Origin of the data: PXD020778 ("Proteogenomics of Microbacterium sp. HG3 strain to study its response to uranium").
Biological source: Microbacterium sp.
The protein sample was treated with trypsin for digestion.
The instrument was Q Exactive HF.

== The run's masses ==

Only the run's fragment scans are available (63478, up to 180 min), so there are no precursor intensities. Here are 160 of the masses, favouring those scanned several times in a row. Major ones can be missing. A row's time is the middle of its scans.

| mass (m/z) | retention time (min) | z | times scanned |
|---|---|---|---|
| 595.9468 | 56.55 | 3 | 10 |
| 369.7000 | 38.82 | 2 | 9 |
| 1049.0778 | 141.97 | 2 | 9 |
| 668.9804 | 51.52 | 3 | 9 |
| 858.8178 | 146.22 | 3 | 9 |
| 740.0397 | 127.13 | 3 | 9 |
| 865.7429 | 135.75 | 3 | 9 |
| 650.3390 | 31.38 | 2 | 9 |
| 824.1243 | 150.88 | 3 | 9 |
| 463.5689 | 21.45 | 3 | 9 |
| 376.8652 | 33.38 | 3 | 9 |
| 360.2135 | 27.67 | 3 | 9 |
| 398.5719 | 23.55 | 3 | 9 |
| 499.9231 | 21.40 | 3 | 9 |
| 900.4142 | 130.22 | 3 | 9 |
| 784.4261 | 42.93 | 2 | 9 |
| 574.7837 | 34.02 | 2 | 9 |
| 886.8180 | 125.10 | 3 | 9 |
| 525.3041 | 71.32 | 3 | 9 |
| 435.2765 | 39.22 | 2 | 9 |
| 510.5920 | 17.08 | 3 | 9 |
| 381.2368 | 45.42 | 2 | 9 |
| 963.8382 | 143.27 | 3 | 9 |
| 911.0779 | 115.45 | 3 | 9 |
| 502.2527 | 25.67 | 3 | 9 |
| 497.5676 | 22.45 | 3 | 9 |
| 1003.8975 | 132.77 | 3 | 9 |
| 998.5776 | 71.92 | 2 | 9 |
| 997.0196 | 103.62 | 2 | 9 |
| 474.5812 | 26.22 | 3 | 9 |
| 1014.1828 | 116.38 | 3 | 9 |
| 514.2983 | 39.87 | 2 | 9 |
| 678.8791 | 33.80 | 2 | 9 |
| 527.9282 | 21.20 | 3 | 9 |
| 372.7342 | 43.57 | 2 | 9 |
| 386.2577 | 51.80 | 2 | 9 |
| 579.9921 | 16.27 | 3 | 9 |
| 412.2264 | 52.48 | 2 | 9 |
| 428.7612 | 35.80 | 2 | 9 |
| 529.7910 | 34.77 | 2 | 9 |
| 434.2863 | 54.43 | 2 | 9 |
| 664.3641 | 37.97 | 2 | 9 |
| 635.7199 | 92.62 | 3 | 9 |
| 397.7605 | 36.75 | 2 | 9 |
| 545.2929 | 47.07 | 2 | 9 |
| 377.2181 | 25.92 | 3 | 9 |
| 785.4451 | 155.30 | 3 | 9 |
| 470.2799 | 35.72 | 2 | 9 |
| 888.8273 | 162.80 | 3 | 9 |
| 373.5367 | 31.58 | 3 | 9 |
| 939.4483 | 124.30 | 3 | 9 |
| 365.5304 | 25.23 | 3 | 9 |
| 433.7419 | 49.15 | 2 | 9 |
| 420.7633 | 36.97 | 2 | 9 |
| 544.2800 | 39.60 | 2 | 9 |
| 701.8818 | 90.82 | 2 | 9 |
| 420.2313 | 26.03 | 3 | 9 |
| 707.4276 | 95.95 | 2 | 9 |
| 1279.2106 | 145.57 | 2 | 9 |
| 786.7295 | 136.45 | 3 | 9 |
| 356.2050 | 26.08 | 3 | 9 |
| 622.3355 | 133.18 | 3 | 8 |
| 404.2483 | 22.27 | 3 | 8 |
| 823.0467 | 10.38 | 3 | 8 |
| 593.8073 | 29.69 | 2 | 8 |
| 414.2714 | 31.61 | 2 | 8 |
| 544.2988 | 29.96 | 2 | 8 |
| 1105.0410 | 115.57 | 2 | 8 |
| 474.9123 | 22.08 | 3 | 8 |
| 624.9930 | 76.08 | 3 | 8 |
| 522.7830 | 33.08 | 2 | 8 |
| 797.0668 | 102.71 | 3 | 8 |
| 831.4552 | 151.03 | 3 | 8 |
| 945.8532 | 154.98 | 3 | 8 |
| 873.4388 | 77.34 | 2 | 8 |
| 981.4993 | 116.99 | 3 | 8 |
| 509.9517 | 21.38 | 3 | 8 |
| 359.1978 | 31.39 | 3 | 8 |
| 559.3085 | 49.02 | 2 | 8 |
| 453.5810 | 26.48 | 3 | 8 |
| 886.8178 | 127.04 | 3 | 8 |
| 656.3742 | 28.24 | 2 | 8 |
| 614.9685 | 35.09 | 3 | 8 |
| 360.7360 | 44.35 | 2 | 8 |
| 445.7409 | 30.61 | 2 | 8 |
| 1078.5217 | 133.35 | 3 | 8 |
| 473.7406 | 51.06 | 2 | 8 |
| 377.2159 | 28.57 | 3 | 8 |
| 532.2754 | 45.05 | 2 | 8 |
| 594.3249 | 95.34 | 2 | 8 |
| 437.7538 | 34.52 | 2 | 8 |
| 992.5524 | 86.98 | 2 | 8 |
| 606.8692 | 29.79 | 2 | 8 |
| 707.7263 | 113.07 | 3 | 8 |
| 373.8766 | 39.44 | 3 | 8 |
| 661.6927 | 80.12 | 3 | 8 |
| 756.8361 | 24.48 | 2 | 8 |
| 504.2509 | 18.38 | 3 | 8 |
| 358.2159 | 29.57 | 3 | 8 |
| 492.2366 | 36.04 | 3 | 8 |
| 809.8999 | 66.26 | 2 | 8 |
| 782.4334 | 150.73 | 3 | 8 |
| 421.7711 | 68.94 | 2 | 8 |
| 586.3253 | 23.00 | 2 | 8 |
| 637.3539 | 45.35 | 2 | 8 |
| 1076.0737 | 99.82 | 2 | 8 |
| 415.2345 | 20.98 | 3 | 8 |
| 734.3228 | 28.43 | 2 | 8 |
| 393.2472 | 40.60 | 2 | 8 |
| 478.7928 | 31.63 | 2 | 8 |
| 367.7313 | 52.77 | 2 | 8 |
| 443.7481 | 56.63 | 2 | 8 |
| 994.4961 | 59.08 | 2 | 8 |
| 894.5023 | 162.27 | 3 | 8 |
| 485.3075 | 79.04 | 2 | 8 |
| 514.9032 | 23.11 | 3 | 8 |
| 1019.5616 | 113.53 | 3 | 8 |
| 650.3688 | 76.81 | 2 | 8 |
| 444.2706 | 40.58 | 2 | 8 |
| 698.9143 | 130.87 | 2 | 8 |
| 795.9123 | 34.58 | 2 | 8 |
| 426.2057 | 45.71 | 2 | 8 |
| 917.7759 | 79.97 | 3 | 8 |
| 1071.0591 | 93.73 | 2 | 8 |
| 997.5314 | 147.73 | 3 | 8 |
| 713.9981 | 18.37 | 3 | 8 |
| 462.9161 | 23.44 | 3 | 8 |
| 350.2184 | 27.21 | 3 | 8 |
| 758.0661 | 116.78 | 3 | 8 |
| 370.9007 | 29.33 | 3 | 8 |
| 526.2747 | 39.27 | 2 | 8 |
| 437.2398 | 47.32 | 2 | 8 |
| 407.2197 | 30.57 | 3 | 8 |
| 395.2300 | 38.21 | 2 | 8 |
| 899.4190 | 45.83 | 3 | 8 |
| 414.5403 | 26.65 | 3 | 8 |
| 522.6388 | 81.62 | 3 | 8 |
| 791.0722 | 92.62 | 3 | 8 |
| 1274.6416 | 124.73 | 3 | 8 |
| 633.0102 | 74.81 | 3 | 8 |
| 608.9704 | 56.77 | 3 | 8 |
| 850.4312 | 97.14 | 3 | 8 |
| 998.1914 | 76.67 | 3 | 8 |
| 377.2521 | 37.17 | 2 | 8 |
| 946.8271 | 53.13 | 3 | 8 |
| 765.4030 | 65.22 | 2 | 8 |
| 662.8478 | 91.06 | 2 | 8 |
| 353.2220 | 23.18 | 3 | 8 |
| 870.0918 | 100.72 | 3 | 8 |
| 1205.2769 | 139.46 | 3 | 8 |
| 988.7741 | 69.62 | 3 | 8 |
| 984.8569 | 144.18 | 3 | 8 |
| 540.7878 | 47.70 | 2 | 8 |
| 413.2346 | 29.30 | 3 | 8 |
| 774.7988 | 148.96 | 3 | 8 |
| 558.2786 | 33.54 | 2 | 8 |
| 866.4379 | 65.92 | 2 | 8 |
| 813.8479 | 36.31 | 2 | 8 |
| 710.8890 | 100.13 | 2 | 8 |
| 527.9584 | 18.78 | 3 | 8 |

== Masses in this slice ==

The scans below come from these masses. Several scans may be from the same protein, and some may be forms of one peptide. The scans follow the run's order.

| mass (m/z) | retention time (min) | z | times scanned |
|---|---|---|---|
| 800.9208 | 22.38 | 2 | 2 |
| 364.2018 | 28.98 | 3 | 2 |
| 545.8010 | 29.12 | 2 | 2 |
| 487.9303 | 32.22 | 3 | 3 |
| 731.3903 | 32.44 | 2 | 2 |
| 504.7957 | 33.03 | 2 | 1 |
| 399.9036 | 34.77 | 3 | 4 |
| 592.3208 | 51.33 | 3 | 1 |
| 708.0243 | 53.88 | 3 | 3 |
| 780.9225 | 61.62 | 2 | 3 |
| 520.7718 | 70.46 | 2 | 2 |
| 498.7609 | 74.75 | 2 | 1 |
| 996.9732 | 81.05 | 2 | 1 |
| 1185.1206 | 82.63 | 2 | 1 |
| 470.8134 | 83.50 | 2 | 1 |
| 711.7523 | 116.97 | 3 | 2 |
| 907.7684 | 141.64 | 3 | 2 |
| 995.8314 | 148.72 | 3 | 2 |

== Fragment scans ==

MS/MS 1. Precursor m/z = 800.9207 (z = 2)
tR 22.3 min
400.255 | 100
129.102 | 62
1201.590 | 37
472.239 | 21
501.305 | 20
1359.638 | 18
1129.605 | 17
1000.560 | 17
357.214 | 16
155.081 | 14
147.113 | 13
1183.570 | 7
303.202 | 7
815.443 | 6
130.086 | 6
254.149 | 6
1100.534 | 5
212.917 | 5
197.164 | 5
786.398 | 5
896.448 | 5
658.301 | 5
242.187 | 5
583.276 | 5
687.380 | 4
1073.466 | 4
Peak labels:
y1 147.113
y3 303.202
y4 400.255
y5 501.305
y6 687.380
y7 815.443
y9 1000.560
y10 1129.605
y12 1359.638
b2 242.187
b3 357.214
b4 472.239
b6 658.301
b7 786.398
b9 1100.534
b10 1201.590
y1-18 129.102
y1-17 130.086
b5-18 583.276
b8-18 896.448
b10-18 1183.570
int PG 155.081
int PGV 254.149
Possible sequences:
#1 KLDDEGKQWTPGVK (99%)

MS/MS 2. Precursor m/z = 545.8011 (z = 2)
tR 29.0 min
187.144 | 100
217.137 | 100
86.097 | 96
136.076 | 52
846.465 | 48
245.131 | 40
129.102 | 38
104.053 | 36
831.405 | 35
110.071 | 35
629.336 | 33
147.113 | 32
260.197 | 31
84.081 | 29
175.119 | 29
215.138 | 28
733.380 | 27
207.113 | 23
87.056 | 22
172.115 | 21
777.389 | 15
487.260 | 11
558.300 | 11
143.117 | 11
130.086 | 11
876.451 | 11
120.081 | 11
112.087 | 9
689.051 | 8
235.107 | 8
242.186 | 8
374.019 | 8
Peak labels:
y1 147.113
y2 260.197
y6 733.380
y7 846.465
b2 245.131
b7 831.405
y1-18 129.102
y1-17 130.086
y2-18 242.186
a2 217.137
immonium K-17 84.081
immonium L/I 86.097
immonium M 104.053
immonium R-17 112.087
Possible sequences:
#1 MLLSDRDIK (98%)
From: dCTP deaminase, dUMP-forming (dcd, A0A4Y4B928, Microbacterium maritypicum)

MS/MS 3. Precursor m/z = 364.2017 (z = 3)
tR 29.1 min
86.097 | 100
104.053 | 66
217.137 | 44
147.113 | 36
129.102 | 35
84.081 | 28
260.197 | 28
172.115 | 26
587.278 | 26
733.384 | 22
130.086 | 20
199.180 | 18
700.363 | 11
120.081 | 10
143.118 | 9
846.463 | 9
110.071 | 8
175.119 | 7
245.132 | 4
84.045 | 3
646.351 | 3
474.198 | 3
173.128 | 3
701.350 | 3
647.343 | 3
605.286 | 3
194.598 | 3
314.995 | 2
Same neutral mass as scan 2, in a different charge state and at about the same time. Recurring here: scan 2's b2, y1, y2, y6 and y7.
Peak labels:
y1 147.113
y2 260.197
y5 646.351
y6 733.384
y7 846.463
b2 245.132
y1-18 129.102
y1-17 130.086
a2 217.137
int SDRD 474.198
immonium K-17 84.081
immonium L/I 86.097
immonium M 104.053
Possible sequences:
#1 MLLSDRDIK (99%)
From: dCTP deaminase, dUMP-forming (dcd, A0A4Y4B928, Microbacterium maritypicum)

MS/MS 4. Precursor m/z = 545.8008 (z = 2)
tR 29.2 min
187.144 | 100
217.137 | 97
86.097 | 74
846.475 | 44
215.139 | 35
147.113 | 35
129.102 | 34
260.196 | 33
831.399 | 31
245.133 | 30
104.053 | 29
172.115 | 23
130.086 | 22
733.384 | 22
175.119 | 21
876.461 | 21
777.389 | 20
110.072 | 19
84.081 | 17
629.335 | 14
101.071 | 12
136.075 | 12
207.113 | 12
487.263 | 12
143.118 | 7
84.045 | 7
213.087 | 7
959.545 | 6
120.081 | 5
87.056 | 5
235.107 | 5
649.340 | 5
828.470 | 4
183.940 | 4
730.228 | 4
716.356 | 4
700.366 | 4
Same precursor as scan 2 and at about the same time. The peaks in common include scan 2's b2, b7, y1, y2, y6 and y7.
Peak labels:
y1 147.113
y2 260.196
y6 733.384
y7 846.475
y8 959.545
b2 245.133
b7 831.399
y1-18 129.102
y1-17 130.086
y5-17 629.335
y6-17 716.356
y7-18 828.470
a2 217.137
immonium K-17 84.081
immonium L/I 86.097
immonium M 104.053
Possible sequences:
#1 MLLSDRDIK (99%)
From: dCTP deaminase, dUMP-forming (dcd, A0A4Y4B928, Microbacterium maritypicum)

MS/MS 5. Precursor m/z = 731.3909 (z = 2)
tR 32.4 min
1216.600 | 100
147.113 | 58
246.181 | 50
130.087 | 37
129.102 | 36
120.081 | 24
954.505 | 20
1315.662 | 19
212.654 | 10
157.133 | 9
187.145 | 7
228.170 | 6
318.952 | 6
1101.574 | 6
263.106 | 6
Peak labels:
y1 147.113
y2 246.181
b9 954.505
b10 1101.574
b11 1216.600
b12 1315.662
y1-18 129.102
y1-17 130.087
y2-18 228.170
a2 157.133
immonium F 120.081
Possible sequences:
#1 ALVREQAGEFDVK (90%)

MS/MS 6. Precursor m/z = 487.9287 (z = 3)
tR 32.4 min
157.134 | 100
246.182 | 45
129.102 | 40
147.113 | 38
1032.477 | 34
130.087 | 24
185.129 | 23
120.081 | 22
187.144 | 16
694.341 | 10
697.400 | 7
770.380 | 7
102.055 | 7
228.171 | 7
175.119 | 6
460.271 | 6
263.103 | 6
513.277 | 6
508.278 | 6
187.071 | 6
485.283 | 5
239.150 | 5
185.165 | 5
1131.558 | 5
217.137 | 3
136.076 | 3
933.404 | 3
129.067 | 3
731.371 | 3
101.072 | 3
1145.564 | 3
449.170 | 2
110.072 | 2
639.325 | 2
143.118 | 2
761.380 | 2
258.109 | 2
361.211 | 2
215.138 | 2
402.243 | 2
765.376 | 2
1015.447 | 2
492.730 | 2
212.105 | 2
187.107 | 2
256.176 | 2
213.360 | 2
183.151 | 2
Peak labels:
y1 147.113
y2 246.182
y3 361.211
y4 508.278
y6 694.341
y7 765.376
y11(2+) 639.325
b2 185.129
b6 697.400
y1-18 129.102
y1-17 130.087
y2-18 228.171
a2 157.134
int AG 129.067
int GE 187.071
int VR 256.176
int EQ 258.109
int FD 263.103
int GEFD 449.170
int VREQ 513.277
immonium Q 101.072
immonium E 102.055
immonium F 120.081
Possible sequences:
#1 ALVREQAGEFDVK (99%)

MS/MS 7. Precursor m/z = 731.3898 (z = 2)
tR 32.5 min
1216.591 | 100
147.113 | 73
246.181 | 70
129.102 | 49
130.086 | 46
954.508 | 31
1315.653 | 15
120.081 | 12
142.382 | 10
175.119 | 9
The same precursor as scan 5 and at about the same time. The peaks in common include that scan's b9, b11, b12, y1 and y2.
Peak labels:
y1 147.113
y2 246.181
b9 954.508
b11 1216.591
b12 1315.653
y1-18 129.102
y1-17 130.086
immonium F 120.081
Possible sequences:
#1 ALVREQAGEFDVK (90%)

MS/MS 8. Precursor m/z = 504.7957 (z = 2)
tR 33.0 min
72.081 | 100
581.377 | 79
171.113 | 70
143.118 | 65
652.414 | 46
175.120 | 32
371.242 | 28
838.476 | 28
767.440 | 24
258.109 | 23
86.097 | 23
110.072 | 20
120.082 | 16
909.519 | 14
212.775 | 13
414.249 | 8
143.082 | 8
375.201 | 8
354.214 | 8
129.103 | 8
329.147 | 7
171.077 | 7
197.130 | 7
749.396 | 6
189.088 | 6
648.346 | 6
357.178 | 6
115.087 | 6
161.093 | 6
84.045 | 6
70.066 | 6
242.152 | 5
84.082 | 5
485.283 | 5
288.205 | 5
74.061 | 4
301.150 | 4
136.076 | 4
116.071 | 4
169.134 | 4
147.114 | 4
Peak labels:
y1 175.120
y3 371.242
y5 581.377
y6 652.414
y7 767.440
y8 838.476
y9 909.519
b2 171.113
b3 242.152
b4 357.178
y3-17 354.214
a2 143.118
int AA-28 115.087
int AA 143.082
int PV-28 169.134
int PV 197.130
int AAD 258.109
int AADA 329.147
immonium P 70.066
immonium V 72.081
immonium L/I 86.097
Possible sequences:
#1 VAADAPIPVR (99%)
From: Glycosyltransferase family 2 protein (F6W70_12285, A0AAD3X2A7, Microbacterium maritypicum)

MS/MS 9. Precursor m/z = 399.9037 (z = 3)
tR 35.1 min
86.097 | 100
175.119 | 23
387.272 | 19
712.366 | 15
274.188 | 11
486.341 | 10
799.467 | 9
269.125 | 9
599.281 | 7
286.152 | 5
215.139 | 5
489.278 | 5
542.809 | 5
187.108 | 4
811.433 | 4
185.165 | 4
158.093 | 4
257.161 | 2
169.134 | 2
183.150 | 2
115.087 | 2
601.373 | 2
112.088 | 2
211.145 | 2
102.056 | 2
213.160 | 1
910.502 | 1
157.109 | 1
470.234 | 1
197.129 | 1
Peak labels:
y1 175.119
y2 274.188
y3 387.272
y4 486.341
y5 601.373
y7 799.467
y9(2+) 542.809
b6 712.366
b7 811.433
y1-18 157.109
y1-17 158.093
y2-17 257.161
a2 215.139
int VL-28 185.165
int VL 213.160
int ER 286.152
int RPTD 470.234
immonium L/I 86.097
immonium E 102.056
immonium R-17 112.088
Possible sequences:
#1 IERPTDVLVR (99%)

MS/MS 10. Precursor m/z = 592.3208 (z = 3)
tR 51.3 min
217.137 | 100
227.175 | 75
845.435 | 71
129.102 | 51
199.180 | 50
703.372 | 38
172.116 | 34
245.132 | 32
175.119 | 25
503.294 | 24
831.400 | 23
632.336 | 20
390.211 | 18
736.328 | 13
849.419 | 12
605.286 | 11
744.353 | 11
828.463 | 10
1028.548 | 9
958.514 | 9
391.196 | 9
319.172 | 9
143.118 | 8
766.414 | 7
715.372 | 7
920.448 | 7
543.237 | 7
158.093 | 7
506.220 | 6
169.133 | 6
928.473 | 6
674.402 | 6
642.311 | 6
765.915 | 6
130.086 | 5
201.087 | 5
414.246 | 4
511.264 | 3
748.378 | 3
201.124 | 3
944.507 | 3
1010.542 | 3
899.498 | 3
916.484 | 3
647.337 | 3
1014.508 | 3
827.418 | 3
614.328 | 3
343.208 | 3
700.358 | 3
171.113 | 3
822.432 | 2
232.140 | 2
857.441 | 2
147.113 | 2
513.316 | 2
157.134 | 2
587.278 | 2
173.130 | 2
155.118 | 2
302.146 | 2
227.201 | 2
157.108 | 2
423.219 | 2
Peak labels:
y1 175.119
y2 232.140
y3 319.172
y4 390.211
y5 503.294
y6 632.336
y7 703.372
y14(2+) 765.915
b2 245.132
b7 831.400
y1-18 157.108
y1-17 158.093
y3-17 302.146
y6-18 614.328
a2 217.137
int RDIK 513.316
y14(2+)+i 766.414
Possible sequences:
#1 MLLSDRDIKAELASGR (99%)
From: dCTP deaminase, dUMP-forming (dcd, A0A4Y4B928, Microbacterium maritypicum)
Probable co-eluting peptide: ISGKDDQIALMVDSER [z=3] - b2 201.124, y3 391.196, y4 506.220, y5 605.286, y6 736.328, b7 744.353, y7 849.419, b8 857.441, y8 920.448, b9 928.473

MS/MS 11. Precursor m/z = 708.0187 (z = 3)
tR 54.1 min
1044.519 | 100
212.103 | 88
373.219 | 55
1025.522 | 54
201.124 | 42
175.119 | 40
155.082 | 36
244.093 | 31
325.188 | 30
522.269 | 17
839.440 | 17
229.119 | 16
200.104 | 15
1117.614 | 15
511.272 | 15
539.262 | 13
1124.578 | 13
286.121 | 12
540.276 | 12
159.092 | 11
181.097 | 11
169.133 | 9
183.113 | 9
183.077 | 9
Peak labels:
y1 175.119
y3 373.219
y7 839.440
y8 1025.522
y9 1124.578
b2 229.119
a2 201.124
int DGA 244.093
immonium W 159.092
Possible sequences:
#1 VEDGAVGGQANVWSEHLPTR (90%)

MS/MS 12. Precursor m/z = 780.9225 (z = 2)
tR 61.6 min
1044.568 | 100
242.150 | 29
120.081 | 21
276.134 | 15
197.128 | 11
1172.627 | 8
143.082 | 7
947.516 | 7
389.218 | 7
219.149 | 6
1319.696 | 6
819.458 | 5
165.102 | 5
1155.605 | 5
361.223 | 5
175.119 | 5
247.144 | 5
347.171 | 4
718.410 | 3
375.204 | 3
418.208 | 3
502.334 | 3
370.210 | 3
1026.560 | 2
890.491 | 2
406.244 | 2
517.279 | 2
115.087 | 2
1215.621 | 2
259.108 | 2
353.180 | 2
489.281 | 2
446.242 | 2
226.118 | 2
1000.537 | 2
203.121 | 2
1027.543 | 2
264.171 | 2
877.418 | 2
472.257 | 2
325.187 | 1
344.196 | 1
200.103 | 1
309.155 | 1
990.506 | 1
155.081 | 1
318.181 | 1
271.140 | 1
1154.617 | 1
Peak labels:
y1 175.119
y4 502.334
y6 718.410
y7 819.458
y8 890.491
y9 947.516
y10 1044.568
y11 1172.627
y12 1319.696
b2 143.082
b3 242.150
b4 389.218
b5 517.279
y10-18 1026.560
y10-17 1027.543
y11-18 1154.617
y11-17 1155.605
a2 115.087
a4 361.223
a5 489.281
int PG 155.081
int VF-28 219.149
int QP 226.118
int VF 247.144
int FQ 276.134
int AVF 318.181
int VFQ 375.204
int AVFQ 446.242
int VFQP 472.257
immonium F 120.081
Possible sequences:
#1 AAVFQPGATSETLIR (99%)

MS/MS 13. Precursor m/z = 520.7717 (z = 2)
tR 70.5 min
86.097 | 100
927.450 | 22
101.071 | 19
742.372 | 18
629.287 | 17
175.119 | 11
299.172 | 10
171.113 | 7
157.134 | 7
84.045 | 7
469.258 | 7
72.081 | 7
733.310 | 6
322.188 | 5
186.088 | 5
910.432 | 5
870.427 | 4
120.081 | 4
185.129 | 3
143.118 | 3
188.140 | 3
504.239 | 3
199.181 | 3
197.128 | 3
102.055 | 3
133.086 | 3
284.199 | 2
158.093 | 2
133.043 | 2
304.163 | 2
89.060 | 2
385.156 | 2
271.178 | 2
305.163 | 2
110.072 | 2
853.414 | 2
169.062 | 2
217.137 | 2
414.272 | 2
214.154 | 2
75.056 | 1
Peak labels:
y1 175.119
y2 322.188
y3 469.258
y4 629.287
y5 742.372
y6 870.427
y7 927.450
b2 171.113
b3 299.172
y1-17 158.093
y2-17 305.163
y7-17 910.432
a2 143.118
a3 271.178
int GQ 186.088
immonium Q-17 84.045
immonium L/I 86.097
immonium Q 101.071
immonium F 120.081
immonium C(cam) 133.043
Possible sequences:
#1 IGQLC(cam)FFR (99%)
From: dCTP deaminase, dUMP-forming (dcd, A0A4Y4B928, Microbacterium maritypicum)

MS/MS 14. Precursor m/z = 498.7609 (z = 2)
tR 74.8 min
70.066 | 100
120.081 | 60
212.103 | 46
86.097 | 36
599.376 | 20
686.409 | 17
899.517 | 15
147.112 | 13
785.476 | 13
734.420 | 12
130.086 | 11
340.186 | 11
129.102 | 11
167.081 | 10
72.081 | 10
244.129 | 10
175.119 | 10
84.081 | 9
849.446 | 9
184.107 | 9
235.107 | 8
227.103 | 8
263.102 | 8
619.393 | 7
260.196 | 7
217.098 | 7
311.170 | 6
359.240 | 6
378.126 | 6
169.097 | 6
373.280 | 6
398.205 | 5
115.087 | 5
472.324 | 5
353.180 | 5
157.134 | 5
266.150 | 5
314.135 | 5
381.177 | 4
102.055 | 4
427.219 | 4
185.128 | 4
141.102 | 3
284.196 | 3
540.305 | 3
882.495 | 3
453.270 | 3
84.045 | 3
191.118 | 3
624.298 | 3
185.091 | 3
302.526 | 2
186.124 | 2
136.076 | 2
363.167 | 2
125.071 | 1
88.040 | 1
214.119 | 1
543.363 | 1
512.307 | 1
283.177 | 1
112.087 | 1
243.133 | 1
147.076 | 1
Peak labels:
y1 175.119
y3 359.240
y4 472.324
y5 619.393
y6 734.420
y7 849.446
b2 263.102
b3 378.126
a2 235.107
immonium L/I 86.097
immonium D 88.040
immonium R-17 112.087
immonium F 120.081
Possible sequences:
#1 FDDFIALR (90%)
#2 FDDFLALR (5%)

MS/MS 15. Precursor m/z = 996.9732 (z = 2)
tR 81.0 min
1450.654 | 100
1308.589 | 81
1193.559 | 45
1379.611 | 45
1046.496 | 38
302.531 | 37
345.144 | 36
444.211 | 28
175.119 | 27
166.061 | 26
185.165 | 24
Peak labels:
y1 175.119
y10 1046.496
y11 1193.559
y12 1308.589
y13 1379.611
y14 1450.654
b4 345.144
b5 444.211
Possible sequences:
#1 SGAEVVAADFSPGMLAEGER (90%)
From: Demethylmenaquinone methyltransferase (menG, A0AAD3X311, Microbacterium maritypicum)

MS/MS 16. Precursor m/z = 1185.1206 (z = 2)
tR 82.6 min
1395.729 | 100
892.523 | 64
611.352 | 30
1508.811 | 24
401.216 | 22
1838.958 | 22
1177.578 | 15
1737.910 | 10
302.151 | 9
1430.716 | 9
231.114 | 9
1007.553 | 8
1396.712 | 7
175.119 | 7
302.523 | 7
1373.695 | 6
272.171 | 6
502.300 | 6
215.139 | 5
Peak labels:
y1 175.119
y3 401.216
y5 611.352
y8 892.523
y9 1007.553
y12 1395.729
y13 1508.811
y15 1737.910
y16 1838.958
int TL 215.139
Possible sequences:
#1 TSQTLTTQLPYQDPALPIPER (90%)

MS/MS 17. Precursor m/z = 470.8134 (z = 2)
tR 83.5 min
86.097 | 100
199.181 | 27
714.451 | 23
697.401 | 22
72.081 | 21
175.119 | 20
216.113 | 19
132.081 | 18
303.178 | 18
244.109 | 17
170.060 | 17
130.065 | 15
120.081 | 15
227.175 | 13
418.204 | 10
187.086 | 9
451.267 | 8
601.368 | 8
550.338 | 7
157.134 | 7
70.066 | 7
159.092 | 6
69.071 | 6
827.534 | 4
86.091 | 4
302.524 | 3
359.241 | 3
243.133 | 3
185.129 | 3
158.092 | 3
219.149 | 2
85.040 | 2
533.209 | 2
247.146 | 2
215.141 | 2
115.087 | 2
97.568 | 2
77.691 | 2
Peak labels:
y1 175.119
y3 359.241
y5 601.368
y6 714.451
y7 827.534
b2 227.175
y1-17 158.092
a2 199.181
int LA-28 157.134
int LA 185.129
int LE-28 215.141
int LE 243.133
immonium L/I 86.097
Possible sequences:
#1 ILLEILAR (95%)
From: Glycosyltransferase family 2 protein (F6W70_12285, A0AAD3X2A7, Microbacterium maritypicum)

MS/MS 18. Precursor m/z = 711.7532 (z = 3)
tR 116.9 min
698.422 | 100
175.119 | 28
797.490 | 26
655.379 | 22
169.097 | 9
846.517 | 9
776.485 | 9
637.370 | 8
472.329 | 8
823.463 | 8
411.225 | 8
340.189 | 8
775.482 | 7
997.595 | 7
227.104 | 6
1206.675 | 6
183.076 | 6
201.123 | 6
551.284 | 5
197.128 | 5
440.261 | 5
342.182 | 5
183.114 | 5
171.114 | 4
Peak labels:
y1 175.119
y4 472.329
y6 698.422
y7 797.490
y9 997.595
b2 171.114
b7 655.379
b9 823.463
b7-18 637.370
int PA 169.097
int TV-18 183.114
int VP 197.128
int TV 201.123
int PE 227.104
int PEL 340.189
int PAIE 411.225
Possible sequences:
#1 IGVNATVPAIEASLVPELLAR (90%)

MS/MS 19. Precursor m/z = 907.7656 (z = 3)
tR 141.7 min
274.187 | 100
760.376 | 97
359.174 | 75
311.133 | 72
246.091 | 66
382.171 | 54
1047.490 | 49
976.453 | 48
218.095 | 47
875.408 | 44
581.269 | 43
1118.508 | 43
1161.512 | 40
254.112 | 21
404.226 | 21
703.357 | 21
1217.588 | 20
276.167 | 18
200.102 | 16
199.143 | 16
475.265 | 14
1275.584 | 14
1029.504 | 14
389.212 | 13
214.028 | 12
Peak labels: no assignments
Possible sequences: no peptide assigned

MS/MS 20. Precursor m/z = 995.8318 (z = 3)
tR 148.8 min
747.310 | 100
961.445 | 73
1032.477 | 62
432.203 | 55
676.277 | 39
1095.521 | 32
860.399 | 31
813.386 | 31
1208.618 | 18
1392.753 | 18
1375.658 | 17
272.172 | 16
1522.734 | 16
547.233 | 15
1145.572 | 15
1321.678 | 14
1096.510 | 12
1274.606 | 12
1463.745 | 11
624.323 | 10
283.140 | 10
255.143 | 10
Peak labels:
y2 272.172
y3 432.203
y4 547.233
y5 676.277
y6 747.310
y7 860.399
y8 961.445
y9 1032.477
y10 1145.572
y11 1274.606
y12 1375.658
y13 1522.734
b8 813.386
b11 1095.521
b12 1208.618
b13 1321.678
b14 1392.753
b15 1463.745
y2-17 255.143
int PAN 283.140
Possible sequences:
#1 SFGLGHVDPANILAAFTELATIAEDC(cam)PR (99%)

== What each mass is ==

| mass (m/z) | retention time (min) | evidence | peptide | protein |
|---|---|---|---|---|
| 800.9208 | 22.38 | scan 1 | KLDDEGKQWTPGVK | - |
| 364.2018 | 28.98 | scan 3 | MLLSDRDIK | dcd |
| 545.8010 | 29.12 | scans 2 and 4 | MLLSDRDIK | dcd |
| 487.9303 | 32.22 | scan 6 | ALVREQAGEFDVK | - |
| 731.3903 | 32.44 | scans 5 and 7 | ALVREQAGEFDVK | - |
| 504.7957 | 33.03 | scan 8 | VAADAPIPVR | Glycosyltransferase family 2 protein (A0AAD3X2A7) |
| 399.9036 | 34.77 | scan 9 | IERPTDVLVR | - |
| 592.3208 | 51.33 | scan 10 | MLLSDRDIKAELASGR | dcd |
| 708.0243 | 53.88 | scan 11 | VEDGAVGGQANVWSEHLPTR | - |
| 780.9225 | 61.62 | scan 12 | AAVFQPGATSETLIR | - |
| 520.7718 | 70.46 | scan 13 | IGQLC(cam)FFR | dcd |
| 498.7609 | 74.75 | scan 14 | FDDFIALR | - |
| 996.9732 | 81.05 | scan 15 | SGAEVVAADFSPGMLAEGER | menG |
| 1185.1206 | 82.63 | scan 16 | TSQTLTTQLPYQDPALPIPER | - |
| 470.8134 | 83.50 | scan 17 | ILLEILAR | Glycosyltransferase family 2 protein (A0AAD3X2A7) |
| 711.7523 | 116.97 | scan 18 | IGVNATVPAIEASLVPELLAR | - |
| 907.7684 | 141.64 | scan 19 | not assigned | - |
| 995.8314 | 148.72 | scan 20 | SFGLGHVDPANILAAFTELATIAEDC(cam)PR | - |

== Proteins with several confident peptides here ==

- Scans 2, 3, 4, 10 and 13: 3 peptides of dCTP deaminase, dUMP-forming (dcd, A0A4Y4B928, Microbacterium maritypicum). These scans cover residues 1-16 and 146-153 of its 201 residues.
- Scans 8 and 17: 2 peptides of Glycosyltransferase family 2 protein (F6W70_12285, A0AAD3X2A7, Microbacterium maritypicum). These scans cover residues 67-76 and 200-207 of its 406 residues.